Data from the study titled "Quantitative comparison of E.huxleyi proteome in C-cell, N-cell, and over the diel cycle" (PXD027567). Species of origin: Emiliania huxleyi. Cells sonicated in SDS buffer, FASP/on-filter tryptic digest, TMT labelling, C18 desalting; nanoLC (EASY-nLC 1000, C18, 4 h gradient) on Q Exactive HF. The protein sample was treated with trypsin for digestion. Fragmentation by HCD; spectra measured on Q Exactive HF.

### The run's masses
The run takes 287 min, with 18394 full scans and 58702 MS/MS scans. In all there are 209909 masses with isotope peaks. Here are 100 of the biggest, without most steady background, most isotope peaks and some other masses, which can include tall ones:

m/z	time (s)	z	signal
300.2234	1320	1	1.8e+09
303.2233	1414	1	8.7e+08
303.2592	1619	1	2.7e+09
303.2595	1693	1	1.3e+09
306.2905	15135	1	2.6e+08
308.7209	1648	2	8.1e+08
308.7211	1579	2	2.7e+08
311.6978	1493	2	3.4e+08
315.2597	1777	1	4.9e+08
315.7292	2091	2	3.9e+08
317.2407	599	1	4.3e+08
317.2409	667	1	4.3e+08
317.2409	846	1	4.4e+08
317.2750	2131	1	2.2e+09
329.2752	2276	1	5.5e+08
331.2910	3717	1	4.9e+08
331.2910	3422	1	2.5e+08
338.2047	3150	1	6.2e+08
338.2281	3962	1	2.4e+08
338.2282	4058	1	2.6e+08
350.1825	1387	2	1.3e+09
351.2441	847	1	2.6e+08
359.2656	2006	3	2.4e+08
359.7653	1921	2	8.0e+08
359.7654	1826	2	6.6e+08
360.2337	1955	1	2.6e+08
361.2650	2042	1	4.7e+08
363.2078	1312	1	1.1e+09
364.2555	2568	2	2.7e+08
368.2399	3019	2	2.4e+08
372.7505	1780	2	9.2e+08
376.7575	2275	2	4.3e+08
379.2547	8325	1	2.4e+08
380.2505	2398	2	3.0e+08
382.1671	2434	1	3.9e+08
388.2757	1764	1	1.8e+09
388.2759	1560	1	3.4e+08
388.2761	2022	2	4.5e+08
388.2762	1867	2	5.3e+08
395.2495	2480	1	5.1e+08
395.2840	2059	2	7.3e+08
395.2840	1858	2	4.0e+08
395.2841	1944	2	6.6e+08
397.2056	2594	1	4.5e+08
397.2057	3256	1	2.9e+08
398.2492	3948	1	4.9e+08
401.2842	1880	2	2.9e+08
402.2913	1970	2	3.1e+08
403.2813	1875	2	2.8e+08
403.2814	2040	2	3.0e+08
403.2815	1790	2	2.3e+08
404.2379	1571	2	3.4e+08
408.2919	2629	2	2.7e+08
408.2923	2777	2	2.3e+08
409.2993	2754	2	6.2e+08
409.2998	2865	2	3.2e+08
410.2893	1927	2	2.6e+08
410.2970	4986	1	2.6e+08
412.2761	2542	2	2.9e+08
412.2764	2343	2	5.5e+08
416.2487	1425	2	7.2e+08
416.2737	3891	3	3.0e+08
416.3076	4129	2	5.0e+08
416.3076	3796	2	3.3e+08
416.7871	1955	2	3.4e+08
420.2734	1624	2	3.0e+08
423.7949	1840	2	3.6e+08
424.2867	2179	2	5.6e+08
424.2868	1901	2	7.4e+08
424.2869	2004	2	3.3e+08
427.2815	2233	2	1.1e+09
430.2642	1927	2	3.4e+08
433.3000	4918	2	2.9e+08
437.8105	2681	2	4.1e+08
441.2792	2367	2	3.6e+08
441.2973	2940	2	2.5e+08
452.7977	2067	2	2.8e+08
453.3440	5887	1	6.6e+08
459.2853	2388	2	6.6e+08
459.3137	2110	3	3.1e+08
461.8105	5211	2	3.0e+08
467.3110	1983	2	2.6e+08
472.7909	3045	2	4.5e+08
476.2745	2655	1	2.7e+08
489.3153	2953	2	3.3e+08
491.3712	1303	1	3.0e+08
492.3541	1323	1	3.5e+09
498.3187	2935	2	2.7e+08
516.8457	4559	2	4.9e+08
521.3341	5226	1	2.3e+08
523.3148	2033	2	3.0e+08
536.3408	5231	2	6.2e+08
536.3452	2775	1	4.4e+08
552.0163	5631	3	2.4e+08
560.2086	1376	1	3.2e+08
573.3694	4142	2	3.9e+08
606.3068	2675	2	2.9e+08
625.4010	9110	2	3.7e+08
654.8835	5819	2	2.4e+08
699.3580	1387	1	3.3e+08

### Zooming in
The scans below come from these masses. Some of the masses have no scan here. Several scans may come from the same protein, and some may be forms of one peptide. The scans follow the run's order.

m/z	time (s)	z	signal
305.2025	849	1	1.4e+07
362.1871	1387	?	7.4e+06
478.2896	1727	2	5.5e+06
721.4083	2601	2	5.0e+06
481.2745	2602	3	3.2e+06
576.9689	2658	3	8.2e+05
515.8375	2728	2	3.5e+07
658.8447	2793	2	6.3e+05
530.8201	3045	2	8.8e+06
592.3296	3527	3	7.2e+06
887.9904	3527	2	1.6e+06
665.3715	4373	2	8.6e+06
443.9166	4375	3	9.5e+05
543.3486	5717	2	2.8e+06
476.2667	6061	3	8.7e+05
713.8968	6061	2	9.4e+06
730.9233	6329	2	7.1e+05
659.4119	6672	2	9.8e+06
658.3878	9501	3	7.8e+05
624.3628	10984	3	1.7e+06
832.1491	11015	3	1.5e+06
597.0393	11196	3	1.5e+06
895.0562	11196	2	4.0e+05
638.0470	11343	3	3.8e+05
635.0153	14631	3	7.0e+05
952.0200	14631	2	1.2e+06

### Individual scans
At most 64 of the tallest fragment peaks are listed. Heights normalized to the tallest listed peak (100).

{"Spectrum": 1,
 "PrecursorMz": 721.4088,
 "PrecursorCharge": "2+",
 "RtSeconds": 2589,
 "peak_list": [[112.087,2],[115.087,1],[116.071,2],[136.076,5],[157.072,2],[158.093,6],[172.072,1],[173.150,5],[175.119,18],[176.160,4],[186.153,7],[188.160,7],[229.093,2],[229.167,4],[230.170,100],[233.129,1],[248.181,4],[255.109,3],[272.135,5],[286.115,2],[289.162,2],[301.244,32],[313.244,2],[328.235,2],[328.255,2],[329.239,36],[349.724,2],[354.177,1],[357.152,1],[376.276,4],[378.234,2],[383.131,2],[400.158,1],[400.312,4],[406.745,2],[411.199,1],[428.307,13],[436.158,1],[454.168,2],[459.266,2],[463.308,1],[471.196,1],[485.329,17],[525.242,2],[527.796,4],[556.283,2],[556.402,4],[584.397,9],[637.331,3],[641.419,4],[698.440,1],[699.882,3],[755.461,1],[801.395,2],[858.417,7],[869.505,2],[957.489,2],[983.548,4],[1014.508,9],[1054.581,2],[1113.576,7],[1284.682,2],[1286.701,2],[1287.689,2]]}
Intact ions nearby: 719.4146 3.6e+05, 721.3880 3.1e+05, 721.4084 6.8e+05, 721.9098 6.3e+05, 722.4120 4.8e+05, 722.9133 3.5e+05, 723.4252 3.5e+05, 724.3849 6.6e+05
Top hit: [TMT6plex]-VVGVGGGGGNAVNR - very strong, 99%
Fragment matches: whole tag (230.170) | b1 (329.239) | a1 (301.244) | y1 (175.119) | b3 (485.329) | b2 (428.307) | y12 (1014.508) | b4 (584.397) | y10 (858.417) | y13 (1113.576) | y1-NH3 (158.093) | y2-NH3 (272.135) | a4 (556.402) | a2 (400.312) | b10 (983.548) | b5 (641.419) | y11 (957.489) | b11 (1054.581) | b9 (869.505) | y9 (801.395) | y2 (289.162) | immonium R-NH3 (112.087) | y5-NH3 (556.283) | y4 (459.266) | int. GGN (229.093) | int. GGGN (286.115) | b6 (698.440) | b7 (755.461) | int. GN (172.072)

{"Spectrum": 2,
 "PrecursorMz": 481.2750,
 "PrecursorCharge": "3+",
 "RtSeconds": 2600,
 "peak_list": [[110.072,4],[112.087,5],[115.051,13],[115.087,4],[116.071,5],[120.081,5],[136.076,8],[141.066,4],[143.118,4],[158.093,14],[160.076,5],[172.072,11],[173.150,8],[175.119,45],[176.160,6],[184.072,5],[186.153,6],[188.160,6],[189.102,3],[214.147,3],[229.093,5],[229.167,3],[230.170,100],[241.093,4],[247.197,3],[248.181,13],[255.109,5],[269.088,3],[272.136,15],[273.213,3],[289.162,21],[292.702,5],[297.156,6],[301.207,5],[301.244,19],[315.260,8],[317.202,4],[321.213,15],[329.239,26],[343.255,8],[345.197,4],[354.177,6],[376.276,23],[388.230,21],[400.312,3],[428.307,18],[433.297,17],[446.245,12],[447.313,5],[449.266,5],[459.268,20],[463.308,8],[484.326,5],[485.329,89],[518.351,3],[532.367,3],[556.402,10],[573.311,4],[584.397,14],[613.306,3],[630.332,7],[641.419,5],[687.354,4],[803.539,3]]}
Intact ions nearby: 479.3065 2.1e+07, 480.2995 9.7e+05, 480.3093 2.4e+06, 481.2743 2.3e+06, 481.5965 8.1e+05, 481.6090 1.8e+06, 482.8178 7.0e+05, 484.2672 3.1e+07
Same neutral mass as scan 1, at another charge and at about the same time. Recurring here: scan 1's b1, b2, b3, b4, b5, y1, y2 and y4.
Top hit: [TMT6plex]-VVGVGGGGGNAVNR - very strong, 99%
Fragment matches: whole tag (230.170) | b3 (485.329) | y1 (175.119) | b1 (329.239) | y3 (388.230) | y2 (289.162) | y4 (459.268) | a1 (301.244) | b2 (428.307) | y2-NH3 (272.136) | y1-NH3 (158.093) | b4 (584.397) | int. GG (115.051) | int. GN (172.072) | a4 (556.402) | y6 (630.332) | int. GGN (229.093) | b5 (641.419) | immonium R-NH3 (112.087) | y7 (687.354) | y5 (573.311) | a2 (400.312) | y6-NH3 (613.306)

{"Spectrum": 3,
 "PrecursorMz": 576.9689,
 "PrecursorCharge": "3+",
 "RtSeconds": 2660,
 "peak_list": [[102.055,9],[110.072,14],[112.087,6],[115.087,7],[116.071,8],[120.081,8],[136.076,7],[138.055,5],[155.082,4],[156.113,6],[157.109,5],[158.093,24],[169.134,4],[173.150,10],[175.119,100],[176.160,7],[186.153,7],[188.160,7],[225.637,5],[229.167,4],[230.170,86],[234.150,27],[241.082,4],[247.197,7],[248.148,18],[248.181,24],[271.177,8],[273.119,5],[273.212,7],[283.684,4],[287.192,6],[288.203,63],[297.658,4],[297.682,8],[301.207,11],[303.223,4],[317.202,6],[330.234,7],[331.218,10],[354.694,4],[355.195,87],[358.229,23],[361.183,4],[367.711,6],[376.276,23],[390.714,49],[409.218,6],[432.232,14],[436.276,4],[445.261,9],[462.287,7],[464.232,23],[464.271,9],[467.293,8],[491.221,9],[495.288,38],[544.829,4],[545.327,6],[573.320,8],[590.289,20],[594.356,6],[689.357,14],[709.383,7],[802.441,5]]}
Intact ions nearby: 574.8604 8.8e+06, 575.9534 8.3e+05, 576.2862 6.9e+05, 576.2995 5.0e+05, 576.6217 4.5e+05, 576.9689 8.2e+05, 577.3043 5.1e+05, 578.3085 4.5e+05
Top hit: [TMT6plex]-QHVDAM[Oxidation]IVVSNDR - very strong, 99%
Fragment matches: y1 (175.119) | b4++ (355.195) | whole tag (230.170) | b5++ (390.714) | b2 (495.288) | y1-NH3 (158.093) | b1 (358.229) | b6++ (464.232) | y5 (590.289) | b2++ (248.148) | immonium H (110.072) | y6 (689.357) | y4 (491.221) | a2 (467.293) | b3++ (297.682) | b4 (709.383) | a1 (330.234) | immonium R-NH3 (112.087) | b3 (594.356) | y2-NH3 (273.119) | y7 (802.441) | y1-H2O (157.109)

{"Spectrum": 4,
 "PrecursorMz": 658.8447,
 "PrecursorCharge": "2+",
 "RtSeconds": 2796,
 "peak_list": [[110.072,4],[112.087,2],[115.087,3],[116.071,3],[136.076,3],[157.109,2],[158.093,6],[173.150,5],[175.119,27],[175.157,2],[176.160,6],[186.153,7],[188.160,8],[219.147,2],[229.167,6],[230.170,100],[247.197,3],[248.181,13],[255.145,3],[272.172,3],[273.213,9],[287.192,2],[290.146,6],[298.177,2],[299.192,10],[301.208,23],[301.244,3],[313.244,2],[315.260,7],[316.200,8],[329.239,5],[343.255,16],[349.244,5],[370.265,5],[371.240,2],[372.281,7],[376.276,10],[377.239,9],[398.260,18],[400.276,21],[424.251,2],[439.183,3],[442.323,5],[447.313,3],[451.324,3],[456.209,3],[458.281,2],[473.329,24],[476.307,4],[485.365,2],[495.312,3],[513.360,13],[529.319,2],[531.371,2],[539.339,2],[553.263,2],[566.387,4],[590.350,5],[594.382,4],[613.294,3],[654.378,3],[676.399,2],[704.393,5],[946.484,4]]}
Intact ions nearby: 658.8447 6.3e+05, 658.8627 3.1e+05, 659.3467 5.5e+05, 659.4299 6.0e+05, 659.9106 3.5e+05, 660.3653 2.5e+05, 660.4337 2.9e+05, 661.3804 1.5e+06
Top hit: [TMT6plex]-FVNNPPEDR - strong, 85%
Fragment matches: whole tag (230.170) | y1 (175.119) | b1 (377.239) | y2 (290.146) | y1-NH3 (158.093) | a1 (349.244) | b3 (590.350) | b4 (704.393) | b2 (476.307) | y5 (613.294) | immonium R-NH3 (112.087) | a4 (676.399) | y1-H2O (157.109)

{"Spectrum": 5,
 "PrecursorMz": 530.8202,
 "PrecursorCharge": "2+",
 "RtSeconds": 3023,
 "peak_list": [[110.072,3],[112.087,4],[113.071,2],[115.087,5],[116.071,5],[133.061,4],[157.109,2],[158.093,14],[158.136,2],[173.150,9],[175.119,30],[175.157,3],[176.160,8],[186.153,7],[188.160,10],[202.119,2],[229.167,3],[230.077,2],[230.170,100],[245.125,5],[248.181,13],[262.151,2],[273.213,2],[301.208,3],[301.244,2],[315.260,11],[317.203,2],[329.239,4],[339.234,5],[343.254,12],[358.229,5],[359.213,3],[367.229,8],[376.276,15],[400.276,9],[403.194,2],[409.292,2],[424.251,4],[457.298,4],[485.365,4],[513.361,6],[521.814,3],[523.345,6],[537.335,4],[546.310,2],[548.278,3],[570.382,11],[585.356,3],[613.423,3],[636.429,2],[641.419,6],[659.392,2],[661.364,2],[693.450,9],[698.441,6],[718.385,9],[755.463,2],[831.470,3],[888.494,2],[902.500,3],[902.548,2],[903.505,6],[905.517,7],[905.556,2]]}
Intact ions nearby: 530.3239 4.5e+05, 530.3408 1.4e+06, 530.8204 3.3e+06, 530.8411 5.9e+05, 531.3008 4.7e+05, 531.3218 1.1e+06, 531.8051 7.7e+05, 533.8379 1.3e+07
Top hit: [TMT6plex]-LGLGAGTSR - very strong, 99%
Fragment matches: whole tag (230.170) | y1 (175.119) | y1-NH3 (158.093) | b1 (343.254) | a1 (315.260) | b4 (570.382) | y8 (718.385) | b2 (400.276) | b5 (641.419) | b3 (513.361) | b6 (698.441) | y2-NH3 (245.125) | a3 (485.365) | immonium R-NH3 (112.087) | a5 (613.423) | precursor-H2O++ (521.814) | y6 (548.278) | y2 (262.151) | y1-H2O (157.109) | y7 (661.364) | y4-NH3 (403.194)

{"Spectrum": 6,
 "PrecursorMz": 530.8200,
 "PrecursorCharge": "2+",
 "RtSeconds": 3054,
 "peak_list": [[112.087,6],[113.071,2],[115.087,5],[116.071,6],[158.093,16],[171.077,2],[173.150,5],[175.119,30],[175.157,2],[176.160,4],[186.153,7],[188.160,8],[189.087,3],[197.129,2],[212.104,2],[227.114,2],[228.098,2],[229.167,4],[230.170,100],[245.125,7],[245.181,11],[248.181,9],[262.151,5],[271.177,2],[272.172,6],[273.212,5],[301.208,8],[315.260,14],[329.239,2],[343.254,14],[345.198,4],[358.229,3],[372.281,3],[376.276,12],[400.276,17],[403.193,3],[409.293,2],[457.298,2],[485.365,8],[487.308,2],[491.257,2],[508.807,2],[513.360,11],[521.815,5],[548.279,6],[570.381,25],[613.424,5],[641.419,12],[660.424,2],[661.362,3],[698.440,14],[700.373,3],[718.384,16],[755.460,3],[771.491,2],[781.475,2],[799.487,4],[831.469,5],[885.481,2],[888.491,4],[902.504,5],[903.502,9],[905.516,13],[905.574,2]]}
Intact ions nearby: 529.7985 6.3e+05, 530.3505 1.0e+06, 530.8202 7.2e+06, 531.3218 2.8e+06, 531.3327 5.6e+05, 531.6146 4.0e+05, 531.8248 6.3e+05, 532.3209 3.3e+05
The same precursor as scan 5. Recurring here: scan 5's b4, b5, b6, y1, y2, y6, y7 and y8.
Top hit: [TMT6plex]-LGLGAGTSR - very strong, 99%
Fragment matches: whole tag (230.170) | y1 (175.119) | b4 (570.381) | b2 (400.276) | y1-NH3 (158.093) | y8 (718.384) | b1 (343.254) | a1 (315.260) | b6 (698.440) | b5 (641.419) | b3 (513.360) | a3 (485.365) | y2-NH3 (245.125) | y6 (548.279) | immonium R-NH3 (112.087) | precursor-H2O++ (521.815) | a5 (613.424) | y2 (262.151) | b7 (799.487) | y7 (661.362) | a2 (372.281) | y8-H2O (700.373) | int. TS (189.087) | y4-NH3 (403.193) | y5 (491.257) | a7 (771.491) | int. TS-H2O (171.077) | b7-H2O (781.475)

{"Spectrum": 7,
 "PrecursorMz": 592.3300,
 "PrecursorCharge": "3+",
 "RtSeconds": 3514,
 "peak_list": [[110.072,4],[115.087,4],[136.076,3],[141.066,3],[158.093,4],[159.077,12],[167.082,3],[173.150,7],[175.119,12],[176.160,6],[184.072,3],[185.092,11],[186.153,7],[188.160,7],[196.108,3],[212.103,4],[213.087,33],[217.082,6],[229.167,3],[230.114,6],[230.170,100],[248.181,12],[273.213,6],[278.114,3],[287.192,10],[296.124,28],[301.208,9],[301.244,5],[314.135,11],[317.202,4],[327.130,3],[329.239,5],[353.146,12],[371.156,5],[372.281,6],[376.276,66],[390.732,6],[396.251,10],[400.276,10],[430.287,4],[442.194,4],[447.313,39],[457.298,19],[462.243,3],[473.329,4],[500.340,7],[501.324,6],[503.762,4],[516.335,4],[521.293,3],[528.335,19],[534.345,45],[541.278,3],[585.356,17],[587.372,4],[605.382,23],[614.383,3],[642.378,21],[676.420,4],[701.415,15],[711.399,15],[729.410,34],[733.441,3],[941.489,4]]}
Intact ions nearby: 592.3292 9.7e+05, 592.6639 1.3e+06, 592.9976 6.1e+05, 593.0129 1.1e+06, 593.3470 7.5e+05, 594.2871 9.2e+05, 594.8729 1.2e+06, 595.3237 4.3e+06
Top hit: [TMT6plex]-GLGAGGSPDTGAASAK[TMT6plex] - very strong, 99%
Fragment matches: whole tag (230.170) | y1 (376.276) | y3 (534.345) | y2 (447.313) | b7 (729.410) | int. PD (213.087) | int. PDT-H2O (296.124) | y4 (605.382) | b6 (642.378) | b3 (457.298) | b4 (528.335) | b5 (585.356) | a7 (701.415) | b7-H2O (711.399) | int. TG (159.077) | int. PDT (314.135) | int. SP (185.092) | b1 (287.192) | b2 (400.276) | a4 (500.340) | int. DT (217.082) | a2 (372.281) | int. TGA (230.114) | int. PDTG (371.156) | int. PDTGA (442.194) | y2-NH3 (430.287) | b9 (941.489) | y3-H2O (516.335) | int. TGA-H2O (212.103) | y4-H2O (587.372) | y5 (676.420) | int. SP-H2O (167.082) | a6 (614.383) | int. TG-H2O (141.066) | y6 (733.441)

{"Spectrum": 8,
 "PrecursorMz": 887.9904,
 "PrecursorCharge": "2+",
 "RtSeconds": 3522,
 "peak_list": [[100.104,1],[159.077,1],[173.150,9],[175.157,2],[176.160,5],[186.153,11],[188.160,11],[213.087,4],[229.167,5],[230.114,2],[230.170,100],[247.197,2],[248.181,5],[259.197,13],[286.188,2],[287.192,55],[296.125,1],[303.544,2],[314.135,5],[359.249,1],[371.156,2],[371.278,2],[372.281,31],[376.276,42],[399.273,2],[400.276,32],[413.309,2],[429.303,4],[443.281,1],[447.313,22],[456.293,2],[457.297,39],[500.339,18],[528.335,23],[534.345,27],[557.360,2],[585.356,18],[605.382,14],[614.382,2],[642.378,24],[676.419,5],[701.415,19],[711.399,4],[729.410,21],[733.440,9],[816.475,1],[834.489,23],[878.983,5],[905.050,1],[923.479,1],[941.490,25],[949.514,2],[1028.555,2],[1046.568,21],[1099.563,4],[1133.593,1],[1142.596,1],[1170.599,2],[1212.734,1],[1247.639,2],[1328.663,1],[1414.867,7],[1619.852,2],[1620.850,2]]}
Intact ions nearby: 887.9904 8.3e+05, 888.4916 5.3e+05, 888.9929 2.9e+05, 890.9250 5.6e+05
Same neutral mass as scan 7, in a different charge state and at about the same time. The peaks in common include that scan's b7, b9, y1, y2, y3, y4, y5 and y6.
Top hit: [TMT6plex]-GLGAGGSPDTGAASAK[TMT6plex] - very strong, 99%
Fragment matches: whole tag (230.170) | b1 (287.192) | y1 (376.276) | b3 (457.297) | b2 (400.276) | a2 (372.281) | y3 (534.345) | b9 (941.490) | b6 (642.378) | y7 (834.489) | b4 (528.335) | y2 (447.313) | y9 (1046.568) | b7 (729.410) | a7 (701.415) | a4 (500.339) | b5 (585.356) | y4 (605.382) | a1 (259.197) | y6 (733.440) | y5 (676.419) | int. PDT (314.135) | precursor-H2O++ (878.983) | b7-H2O (711.399) | a3 (429.303) | b11 (1099.563) | int. PD (213.087) | a6 (614.382) | y8 (949.514) | int. TGA (230.114) | y9-H2O (1028.555) | b12 (1170.599) | y12 (1247.639) | int. PDTG (371.156) | a5 (557.360) | y1-NH3 (359.249) | y10 (1133.593) | a12 (1142.596) | b14 (1328.663) | int. TG (159.077) | y7-H2O (816.475) | b9-H2O (923.479) | int. PDT-H2O (296.125)

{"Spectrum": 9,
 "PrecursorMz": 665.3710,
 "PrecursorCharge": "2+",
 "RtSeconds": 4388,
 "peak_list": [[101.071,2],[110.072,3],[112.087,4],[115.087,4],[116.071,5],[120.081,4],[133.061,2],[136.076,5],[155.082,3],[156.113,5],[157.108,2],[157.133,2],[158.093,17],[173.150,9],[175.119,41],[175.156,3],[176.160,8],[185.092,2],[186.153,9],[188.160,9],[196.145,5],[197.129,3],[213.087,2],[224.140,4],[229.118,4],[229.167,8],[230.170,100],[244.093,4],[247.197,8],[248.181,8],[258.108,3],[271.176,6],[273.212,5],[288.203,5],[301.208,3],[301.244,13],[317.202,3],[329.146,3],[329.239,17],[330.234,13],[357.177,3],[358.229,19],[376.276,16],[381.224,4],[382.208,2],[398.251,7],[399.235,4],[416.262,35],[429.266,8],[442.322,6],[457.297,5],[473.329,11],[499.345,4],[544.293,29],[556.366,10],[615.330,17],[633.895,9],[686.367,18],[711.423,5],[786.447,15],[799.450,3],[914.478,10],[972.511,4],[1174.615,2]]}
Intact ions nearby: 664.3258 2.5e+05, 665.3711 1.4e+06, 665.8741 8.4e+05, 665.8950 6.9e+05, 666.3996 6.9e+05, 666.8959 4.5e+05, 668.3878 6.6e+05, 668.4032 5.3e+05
Top hit: [TMT6plex]-QADAAIDQLR - very strong, 99%
Fragment matches: whole tag (230.170) | y1 (175.119) | y3 (416.262) | b3 (544.293) | b1 (358.229) | b5 (686.367) | y1-NH3 (158.093) | b4 (615.330) | y7 (786.447) | a1 (330.234) | b7 (914.478) | b2 (429.266) | y3-H2O (398.251) | y2-NH3 (271.176) | y2 (288.203) | y9 (972.511) | int. DQ (244.093) | immonium R-NH3 (112.087) | y3-NH3 (399.235) | int. ID (229.118) | b6 (799.450) | int. ADA (258.108) | int. IDQ (357.177) | int. ADAA (329.146) | y1-H2O (157.108) | immonium Q (101.071)

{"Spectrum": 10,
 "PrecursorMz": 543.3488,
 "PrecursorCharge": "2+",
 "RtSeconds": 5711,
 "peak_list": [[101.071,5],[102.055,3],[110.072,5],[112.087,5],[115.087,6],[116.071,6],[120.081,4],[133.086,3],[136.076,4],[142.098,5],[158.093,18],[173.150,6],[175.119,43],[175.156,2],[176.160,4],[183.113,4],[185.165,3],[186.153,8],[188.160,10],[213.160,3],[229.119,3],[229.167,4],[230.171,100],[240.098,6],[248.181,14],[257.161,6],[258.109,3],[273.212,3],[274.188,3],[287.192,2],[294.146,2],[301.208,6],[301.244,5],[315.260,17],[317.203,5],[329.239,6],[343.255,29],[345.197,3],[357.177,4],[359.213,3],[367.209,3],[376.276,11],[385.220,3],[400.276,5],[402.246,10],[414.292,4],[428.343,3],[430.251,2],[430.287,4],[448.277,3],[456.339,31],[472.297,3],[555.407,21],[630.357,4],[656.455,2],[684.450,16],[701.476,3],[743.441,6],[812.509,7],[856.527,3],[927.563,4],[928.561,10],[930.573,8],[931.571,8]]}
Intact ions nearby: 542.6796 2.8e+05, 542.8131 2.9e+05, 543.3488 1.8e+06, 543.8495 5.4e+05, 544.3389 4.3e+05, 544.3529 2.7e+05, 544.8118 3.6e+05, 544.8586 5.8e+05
Top hit: [TMT6plex]-LLVEQVR - very strong, 99%
Fragment matches: whole tag (230.171) | y1 (175.119) | b2 (456.339) | b1 (343.255) | b3 (555.407) | y1-NH3 (158.093) | a1 (315.260) | b4 (684.450) | y3 (402.246) | b5 (812.509) | y6 (743.441) | y2-NH3 (257.161) | immonium R-NH3 (112.087) | immonium Q (101.071) | int. VEQ (357.177) | y5 (630.357) | immonium E (102.055) | a2 (428.343) | y3-NH3 (385.220) | y2 (274.188) | a4 (656.455)

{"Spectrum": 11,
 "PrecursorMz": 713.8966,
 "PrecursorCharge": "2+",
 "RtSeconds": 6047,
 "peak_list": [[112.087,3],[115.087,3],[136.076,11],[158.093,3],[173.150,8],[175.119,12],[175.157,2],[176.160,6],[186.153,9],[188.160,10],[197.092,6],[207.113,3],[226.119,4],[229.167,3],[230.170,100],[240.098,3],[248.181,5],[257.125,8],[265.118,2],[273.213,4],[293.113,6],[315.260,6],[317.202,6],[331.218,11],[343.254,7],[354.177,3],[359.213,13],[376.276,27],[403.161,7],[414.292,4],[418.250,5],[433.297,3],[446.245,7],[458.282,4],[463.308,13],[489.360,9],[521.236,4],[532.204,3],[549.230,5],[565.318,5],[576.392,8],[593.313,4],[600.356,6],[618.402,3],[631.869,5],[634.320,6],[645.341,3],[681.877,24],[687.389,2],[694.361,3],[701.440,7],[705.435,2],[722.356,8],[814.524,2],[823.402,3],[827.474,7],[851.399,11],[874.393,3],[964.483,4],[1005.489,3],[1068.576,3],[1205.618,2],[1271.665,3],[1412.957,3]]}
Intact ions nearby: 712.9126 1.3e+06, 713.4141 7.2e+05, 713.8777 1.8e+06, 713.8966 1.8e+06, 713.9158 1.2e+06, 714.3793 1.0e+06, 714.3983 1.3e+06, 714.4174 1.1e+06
Top hit: [TMT6plex]-ESFEEISK[TMT6plex] - very strong, 99%
Fragment matches: whole tag (230.170) | y1 (376.276) | b1 (359.213) | y2 (463.308) | b5 (851.399) | a1 (331.218) | b4 (722.356) | y3 (576.392) | b2 (446.245) | a2 (418.250) | a3 (565.318) | b3 (593.313) | b6 (964.483) | y7 (1068.576) | a5 (823.402) | a4 (694.361) | y4 (705.435)

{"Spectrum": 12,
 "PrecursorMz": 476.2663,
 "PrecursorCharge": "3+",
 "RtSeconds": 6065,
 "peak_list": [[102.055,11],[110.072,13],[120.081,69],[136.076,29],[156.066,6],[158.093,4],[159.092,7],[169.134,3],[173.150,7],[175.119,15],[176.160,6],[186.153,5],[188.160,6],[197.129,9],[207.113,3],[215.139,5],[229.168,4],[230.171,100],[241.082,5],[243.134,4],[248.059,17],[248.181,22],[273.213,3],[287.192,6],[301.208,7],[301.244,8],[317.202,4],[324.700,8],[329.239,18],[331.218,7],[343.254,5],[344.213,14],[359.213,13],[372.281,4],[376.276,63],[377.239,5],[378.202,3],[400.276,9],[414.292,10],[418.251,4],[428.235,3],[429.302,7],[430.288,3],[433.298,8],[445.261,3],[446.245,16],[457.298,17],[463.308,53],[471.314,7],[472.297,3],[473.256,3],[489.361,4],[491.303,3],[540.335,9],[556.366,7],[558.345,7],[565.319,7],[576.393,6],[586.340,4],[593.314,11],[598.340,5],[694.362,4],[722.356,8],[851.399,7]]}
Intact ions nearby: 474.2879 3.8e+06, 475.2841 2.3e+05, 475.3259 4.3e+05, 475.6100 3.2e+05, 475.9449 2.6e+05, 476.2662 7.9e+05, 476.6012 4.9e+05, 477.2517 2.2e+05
The same neutral mass as scan 11, at another charge and at about the same time. Shared peaks include that scan's b1, b2, b3, b4, b5, y1, y2 and y3.
Top hit: [TMT6plex]-ESFEEISK[TMT6plex] - very strong, 99%
Fragment matches: whole tag (230.171) | immonium F (120.081) | y1 (376.276) | y2 (463.308) | b2 (446.245) | y4-H2O++ (344.213) | b1 (359.213) | b3 (593.314) | immonium E (102.055) | b4 (722.356) | b5 (851.399) | a1 (331.218) | a3 (565.319) | y3 (576.393) | a2 (418.251) | a4 (694.362) | b2-H2O (428.235)

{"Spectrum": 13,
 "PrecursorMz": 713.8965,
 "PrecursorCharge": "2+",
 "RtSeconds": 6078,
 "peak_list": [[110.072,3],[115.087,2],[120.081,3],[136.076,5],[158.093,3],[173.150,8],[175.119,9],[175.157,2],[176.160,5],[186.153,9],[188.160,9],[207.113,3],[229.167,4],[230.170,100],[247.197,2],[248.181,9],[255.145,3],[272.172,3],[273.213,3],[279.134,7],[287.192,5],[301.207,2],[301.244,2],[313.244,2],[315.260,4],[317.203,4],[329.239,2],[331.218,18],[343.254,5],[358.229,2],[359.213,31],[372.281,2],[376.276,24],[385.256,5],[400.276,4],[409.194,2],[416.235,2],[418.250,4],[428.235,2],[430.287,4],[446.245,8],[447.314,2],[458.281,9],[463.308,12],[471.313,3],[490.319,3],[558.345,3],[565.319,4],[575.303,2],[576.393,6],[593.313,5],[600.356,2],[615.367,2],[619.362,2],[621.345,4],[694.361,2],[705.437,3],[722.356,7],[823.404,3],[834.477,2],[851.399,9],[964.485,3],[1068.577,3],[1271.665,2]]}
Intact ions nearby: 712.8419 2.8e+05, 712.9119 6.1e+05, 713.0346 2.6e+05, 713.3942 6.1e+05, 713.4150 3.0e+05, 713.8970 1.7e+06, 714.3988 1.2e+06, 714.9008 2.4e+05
The same precursor as scan 11. Shared peaks include that scan's b4, b5, b6, y1, y2, y3, y4 and y7.
Top hit: [TMT6plex]-ESFEEISK[TMT6plex] - very strong, 99%
Fragment matches: whole tag (230.170) | b1 (359.213) | y1 (376.276) | a1 (331.218) | y2 (463.308) | b5 (851.399) | b2 (446.245) | b4 (722.356) | y3 (576.393) | b3 (593.313) | a3 (565.319) | a2 (418.250) | b6 (964.485) | y4 (705.437) | y7 (1068.577) | immonium F (120.081) | a5 (823.404) | y5 (834.477) | a4 (694.361) | b2-H2O (428.235) | b3-H2O (575.303)

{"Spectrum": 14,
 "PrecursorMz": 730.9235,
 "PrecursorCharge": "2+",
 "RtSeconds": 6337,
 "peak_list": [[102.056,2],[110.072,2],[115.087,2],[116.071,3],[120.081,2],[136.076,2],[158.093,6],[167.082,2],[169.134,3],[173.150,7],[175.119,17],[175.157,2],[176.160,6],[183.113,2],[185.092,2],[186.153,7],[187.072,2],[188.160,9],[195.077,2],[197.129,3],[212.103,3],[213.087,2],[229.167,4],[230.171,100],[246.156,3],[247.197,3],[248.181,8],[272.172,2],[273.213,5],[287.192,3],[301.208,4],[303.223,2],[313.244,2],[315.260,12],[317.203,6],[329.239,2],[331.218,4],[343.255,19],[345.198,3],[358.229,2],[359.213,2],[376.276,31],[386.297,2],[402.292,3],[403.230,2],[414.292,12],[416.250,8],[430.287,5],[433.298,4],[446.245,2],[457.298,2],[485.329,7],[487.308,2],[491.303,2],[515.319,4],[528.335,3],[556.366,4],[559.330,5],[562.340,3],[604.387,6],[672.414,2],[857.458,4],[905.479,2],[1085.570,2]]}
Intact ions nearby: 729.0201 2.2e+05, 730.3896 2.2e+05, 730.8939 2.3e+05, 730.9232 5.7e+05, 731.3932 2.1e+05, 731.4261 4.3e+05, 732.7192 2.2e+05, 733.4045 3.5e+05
Top hit: [TMT6plex]-LAAAGEDLDK[TMT6plex] - very strong, 99%
Fragment matches: whole tag (230.171) | y1 (376.276) | b1 (343.255) | a1 (315.260) | b2 (414.292) | b3 (485.329) | y3 (604.387) | b4 (556.366) | b7 (857.458) | a2 (386.297) | b9 (1085.570) | immonium E (102.056) | y2 (491.303) | y6 (905.479)

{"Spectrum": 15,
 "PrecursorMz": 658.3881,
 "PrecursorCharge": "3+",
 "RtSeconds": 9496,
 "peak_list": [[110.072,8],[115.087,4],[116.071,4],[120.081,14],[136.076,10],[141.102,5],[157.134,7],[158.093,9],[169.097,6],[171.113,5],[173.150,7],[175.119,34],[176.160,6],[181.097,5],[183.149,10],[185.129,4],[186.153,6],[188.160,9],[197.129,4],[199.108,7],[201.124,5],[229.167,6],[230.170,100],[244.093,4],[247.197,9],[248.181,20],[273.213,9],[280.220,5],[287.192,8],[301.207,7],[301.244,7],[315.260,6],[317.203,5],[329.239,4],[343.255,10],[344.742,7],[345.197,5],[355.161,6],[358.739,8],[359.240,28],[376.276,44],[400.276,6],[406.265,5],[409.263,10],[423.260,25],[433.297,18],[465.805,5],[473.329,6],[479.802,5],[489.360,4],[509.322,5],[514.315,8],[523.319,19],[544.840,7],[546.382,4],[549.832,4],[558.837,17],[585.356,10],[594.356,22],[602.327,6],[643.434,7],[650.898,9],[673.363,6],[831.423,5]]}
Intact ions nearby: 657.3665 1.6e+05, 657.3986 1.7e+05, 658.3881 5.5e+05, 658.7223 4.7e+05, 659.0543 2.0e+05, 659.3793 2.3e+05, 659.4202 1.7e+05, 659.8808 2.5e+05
Top hit: [TMT6plex]-K[TMT6plex]EELSAALAAGDALR - very strong, 99%
Fragment matches: whole tag (230.170) | y1 (175.119) | y3 (359.240) | b3++ (423.260) | b7++ (594.356) | b5++ (523.319) | b6++ (558.837) | b7-H2O++ (585.356) | y1-NH3 (158.093) | b8++ (650.898) | b2++ (358.739) | b5-H2O++ (514.315) | y7 (673.363) | y6 (602.327) | b4++ (479.802) | b6-H2O++ (549.832) | int. AGD (244.093)

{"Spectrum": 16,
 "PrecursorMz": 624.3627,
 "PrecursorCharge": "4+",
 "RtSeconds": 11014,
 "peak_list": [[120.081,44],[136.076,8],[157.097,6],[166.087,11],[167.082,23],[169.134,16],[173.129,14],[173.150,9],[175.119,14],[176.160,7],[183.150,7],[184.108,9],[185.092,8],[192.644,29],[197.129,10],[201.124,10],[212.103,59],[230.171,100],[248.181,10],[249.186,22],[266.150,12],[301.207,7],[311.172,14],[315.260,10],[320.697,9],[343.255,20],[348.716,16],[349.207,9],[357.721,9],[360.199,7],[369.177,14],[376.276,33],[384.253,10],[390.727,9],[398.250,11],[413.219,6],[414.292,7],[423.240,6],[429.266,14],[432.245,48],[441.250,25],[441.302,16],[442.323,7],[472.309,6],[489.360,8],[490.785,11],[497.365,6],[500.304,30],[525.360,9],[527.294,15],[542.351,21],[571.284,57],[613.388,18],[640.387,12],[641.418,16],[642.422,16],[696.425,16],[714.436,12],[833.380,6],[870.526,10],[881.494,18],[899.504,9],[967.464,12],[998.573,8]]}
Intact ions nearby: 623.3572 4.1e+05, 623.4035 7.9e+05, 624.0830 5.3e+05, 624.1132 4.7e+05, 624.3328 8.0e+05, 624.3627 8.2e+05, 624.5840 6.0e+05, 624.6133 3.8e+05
Top hit: [TMT6plex]-AAGALTVGVVTK[TMT6plex]PFSFEGQR isolated at M+1 - strong, 90%
Fragment matches: whole tag (230.171) | immonium F (120.081) | b4 (500.304) | b5 (613.388) | y14-H2O++ (881.494) | b6-H2O (696.425) | y1 (175.119) | b3 (429.266) | b6 (714.436) | y8 (967.464) | b8 (870.526) | y3 (360.199) | b1 (301.207) | a4 (472.309)

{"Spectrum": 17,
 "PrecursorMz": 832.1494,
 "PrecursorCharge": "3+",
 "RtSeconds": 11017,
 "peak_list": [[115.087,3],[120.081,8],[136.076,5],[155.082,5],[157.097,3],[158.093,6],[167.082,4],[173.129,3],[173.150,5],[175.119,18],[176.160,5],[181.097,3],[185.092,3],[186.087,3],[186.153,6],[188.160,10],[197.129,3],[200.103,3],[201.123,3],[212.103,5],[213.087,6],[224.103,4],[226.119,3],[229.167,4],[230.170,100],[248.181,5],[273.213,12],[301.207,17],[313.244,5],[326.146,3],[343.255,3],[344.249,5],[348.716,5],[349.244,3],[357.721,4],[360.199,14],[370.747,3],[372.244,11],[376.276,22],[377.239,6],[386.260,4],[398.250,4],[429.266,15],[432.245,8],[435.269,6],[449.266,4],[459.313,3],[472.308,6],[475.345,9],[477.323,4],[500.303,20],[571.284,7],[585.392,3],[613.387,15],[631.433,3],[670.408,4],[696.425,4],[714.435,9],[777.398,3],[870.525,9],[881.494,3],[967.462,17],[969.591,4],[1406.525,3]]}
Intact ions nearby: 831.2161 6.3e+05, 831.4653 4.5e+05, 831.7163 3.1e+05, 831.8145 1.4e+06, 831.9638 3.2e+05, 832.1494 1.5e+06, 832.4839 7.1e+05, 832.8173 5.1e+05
Top hit: [TMT6plex]-AAGALTVGVVTK[TMT6plex]PFSFEGQR isolated at M+1 - very strong, 99%
Fragment matches: whole tag (230.170) | b4 (500.303) | y1 (175.119) | b1 (301.207) | y8 (967.462) | b3 (429.266) | b5 (613.387) | y3 (360.199) | a1 (273.213) | b2 (372.244) | b6 (714.435) | b8 (870.525) | immonium F (120.081) | y1-NH3 (158.093) | a4 (472.308) | a2 (344.249) | b6-H2O (696.425) | b9 (969.591) | a5 (585.392) | y14-H2O++ (881.494) | int. AGA (200.103)

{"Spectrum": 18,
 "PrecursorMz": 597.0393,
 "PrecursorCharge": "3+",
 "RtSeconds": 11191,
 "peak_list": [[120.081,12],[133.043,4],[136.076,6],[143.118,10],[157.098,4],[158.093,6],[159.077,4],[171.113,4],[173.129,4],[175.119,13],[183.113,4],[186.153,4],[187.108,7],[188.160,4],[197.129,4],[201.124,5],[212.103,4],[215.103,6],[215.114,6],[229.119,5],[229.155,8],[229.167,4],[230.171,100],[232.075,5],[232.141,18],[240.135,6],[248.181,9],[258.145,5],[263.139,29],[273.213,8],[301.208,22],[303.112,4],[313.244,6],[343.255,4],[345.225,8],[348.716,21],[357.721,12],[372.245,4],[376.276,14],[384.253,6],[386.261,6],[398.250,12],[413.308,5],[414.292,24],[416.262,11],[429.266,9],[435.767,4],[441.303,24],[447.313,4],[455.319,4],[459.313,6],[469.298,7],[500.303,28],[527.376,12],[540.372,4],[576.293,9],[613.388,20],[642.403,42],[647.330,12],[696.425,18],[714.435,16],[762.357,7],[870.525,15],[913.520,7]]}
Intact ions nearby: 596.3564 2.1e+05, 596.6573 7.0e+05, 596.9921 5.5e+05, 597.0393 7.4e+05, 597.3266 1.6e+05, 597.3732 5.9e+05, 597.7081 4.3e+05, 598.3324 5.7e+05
Top hit: [TMT6plex]-AAGALTVGVVTK[TMT6plex]PF - very strong, 99%
Fragment matches: whole tag (230.171) | y2 (263.139) | b4 (500.303) | b1 (301.208) | b5 (613.388) | b6-H2O (696.425) | b6 (714.435) | b8 (870.525) | immonium F (120.081) | b3 (429.266) | a1 (273.213) | int. TVG-H2O (240.135) | int. TVG (258.145) | b2 (372.245)

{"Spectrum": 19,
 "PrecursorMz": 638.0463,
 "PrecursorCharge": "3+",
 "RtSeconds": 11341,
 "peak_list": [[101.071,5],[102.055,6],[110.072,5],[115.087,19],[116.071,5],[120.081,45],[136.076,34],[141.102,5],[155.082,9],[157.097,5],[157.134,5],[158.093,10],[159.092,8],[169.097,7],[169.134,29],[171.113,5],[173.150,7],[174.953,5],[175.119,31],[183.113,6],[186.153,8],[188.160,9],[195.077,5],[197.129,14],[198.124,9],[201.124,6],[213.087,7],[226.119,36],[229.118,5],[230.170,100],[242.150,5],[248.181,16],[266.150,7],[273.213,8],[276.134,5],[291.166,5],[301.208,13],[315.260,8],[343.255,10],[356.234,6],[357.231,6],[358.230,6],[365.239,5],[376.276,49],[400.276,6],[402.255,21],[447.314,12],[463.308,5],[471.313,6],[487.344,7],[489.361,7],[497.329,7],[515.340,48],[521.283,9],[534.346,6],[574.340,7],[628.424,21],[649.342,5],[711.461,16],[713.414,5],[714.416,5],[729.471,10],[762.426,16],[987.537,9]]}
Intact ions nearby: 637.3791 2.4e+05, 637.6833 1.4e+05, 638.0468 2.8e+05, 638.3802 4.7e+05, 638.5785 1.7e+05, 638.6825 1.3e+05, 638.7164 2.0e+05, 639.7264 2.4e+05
Top hit: [TMT6plex]-ATLITPVPQLQFQAR - very strong, 99%
Fragment matches: whole tag (230.170) | b3 (515.340) | immonium F (120.081) | y1 (175.119) | b4 (628.424) | b2 (402.255) | b5-H2O (711.461) | y6 (762.426) | b1 (301.208) | y1-NH3 (158.093) | b5 (729.471) | y4 (521.283) | y8 (987.537) | a1 (273.213) | a3 (487.344) | b3-H2O (497.329) | y5 (649.342) | immonium Q (101.071)

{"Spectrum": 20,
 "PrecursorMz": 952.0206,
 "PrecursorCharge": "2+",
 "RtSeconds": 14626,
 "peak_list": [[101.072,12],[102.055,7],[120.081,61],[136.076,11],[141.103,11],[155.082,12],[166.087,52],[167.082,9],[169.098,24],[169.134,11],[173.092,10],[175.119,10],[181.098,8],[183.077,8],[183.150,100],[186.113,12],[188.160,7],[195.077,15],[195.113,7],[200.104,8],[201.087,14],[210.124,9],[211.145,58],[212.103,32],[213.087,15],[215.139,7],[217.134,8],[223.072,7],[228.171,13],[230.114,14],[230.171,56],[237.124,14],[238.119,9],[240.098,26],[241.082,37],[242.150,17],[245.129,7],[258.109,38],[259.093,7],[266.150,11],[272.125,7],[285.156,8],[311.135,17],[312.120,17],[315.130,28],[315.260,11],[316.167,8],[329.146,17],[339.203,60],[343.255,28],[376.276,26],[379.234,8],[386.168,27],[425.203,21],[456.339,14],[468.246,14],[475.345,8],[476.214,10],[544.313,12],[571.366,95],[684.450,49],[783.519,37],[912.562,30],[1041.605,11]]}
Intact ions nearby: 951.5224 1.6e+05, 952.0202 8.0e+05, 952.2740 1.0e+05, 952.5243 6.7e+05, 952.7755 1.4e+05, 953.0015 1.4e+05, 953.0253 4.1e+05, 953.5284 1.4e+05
Top hit: [TMT6plex]-LLDLVEEGTPLQEAF - very strong, 99%
Fragment matches: b3 (571.366) | immonium F (120.081) | int. PLQ (339.203) | whole tag (230.171) | y1 (166.087) | b4 (684.450) | b5 (783.519) | b6 (912.562) | b1 (343.255) | int. QEA (329.146) | int. QEA-H2O (311.135) | int. PLQE (468.246) | b2 (456.339) | y2 (237.124) | immonium Q (101.072) | a1 (315.260) | b7 (1041.605) | y4-H2O (476.214) | immonium E (102.055)

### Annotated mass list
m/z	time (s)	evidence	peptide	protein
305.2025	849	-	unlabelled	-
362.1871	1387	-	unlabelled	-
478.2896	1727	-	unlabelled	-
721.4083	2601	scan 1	[TMT6plex]-VVGVGGGGGNAVNR	Cell division protein FtsZ (A0A7S3S8D5)
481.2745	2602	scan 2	[TMT6plex]-VVGVGGGGGNAVNR	Cell division protein FtsZ (A0A7S3S8D5)
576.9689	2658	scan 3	[TMT6plex]-QHVDAM[Oxidation]IVVSNDR	Cell division protein FtsZ (A0A7S3S8D5)
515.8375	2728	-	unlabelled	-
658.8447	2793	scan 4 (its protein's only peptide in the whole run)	[TMT6plex]-FVNNPPEDR	DNA primase large subunit C-terminal domain-containing protein (R1BIG4) (rests on one peptide)
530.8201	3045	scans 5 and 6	[TMT6plex]-LGLGAGTSR	Cell division protein FtsZ (A0A7S3S8D5)
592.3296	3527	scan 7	[TMT6plex]-GLGAGGSPDTGAASAK[TMT6plex]	Cell division protein FtsZ (A0A7S3S8D5)
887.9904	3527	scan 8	[TMT6plex]-GLGAGGSPDTGAASAK[TMT6plex]	Cell division protein FtsZ (A0A7S3S8D5)
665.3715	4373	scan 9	[TMT6plex]-QADAAIDQLR	Cell division protein FtsZ (A0A7S3S8D5)
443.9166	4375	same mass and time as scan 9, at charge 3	[TMT6plex]-QADAAIDQLR	Cell division protein FtsZ (A0A7S3S8D5)
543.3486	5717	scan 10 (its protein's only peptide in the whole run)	[TMT6plex]-LLVEQVR	Mitofilin (A0A7S3WQ41) (rests on one peptide)
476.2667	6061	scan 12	[TMT6plex]-ESFEEISK[TMT6plex]	Cell division protein FtsZ (A0A7S3S8D5)
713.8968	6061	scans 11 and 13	[TMT6plex]-ESFEEISK[TMT6plex]	Cell division protein FtsZ (A0A7S3S8D5)
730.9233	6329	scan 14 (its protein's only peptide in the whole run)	[TMT6plex]-LAAAGEDLDK[TMT6plex]	Xaa-Pro aminopeptidase (A0A7S3S4S7) (rests on one peptide)
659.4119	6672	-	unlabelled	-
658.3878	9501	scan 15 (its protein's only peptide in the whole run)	[TMT6plex]-K[TMT6plex]EELSAALAAGDALR	Kinetochore protein SPC25 (R1E606) (rests on one peptide)
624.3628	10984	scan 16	[TMT6plex]-AAGALTVGVVTK[TMT6plex]PFSFEGQR isolated at M+1	Cell division protein FtsZ (A0A7S3S8D5)
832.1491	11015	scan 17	[TMT6plex]-AAGALTVGVVTK[TMT6plex]PFSFEGQR isolated at M+1	Cell division protein FtsZ (A0A7S3S8D5)
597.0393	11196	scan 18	[TMT6plex]-AAGALTVGVVTK[TMT6plex]PF	Cell division protein FtsZ (A0A7S3S8D5)
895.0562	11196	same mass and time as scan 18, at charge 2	[TMT6plex]-AAGALTVGVVTK[TMT6plex]PF	Cell division protein FtsZ (A0A7S3S8D5)
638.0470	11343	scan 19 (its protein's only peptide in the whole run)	[TMT6plex]-ATLITPVPQLQFQAR	EF-hand domain-containing protein (R1C0G8) (rests on one peptide)
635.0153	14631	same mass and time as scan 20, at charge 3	[TMT6plex]-LLDLVEEGTPLQEAF	Cell division protein FtsZ (A0A7S3S8D5)
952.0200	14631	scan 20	[TMT6plex]-LLDLVEEGTPLQEAF	Cell division protein FtsZ (A0A7S3S8D5)

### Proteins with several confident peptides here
- Scans 1, 2, 3, 5, 6, 7, 8, 9, 11, 12, 13, 16, 17, 18 and 20: 9 peptides of Cell division protein FtsZ (EHUX00137_LOCUS16087, A0A7S3S8D5). These scans cover residues 58-71, 104-136, 168-187 and 191-228 of its 362 residues.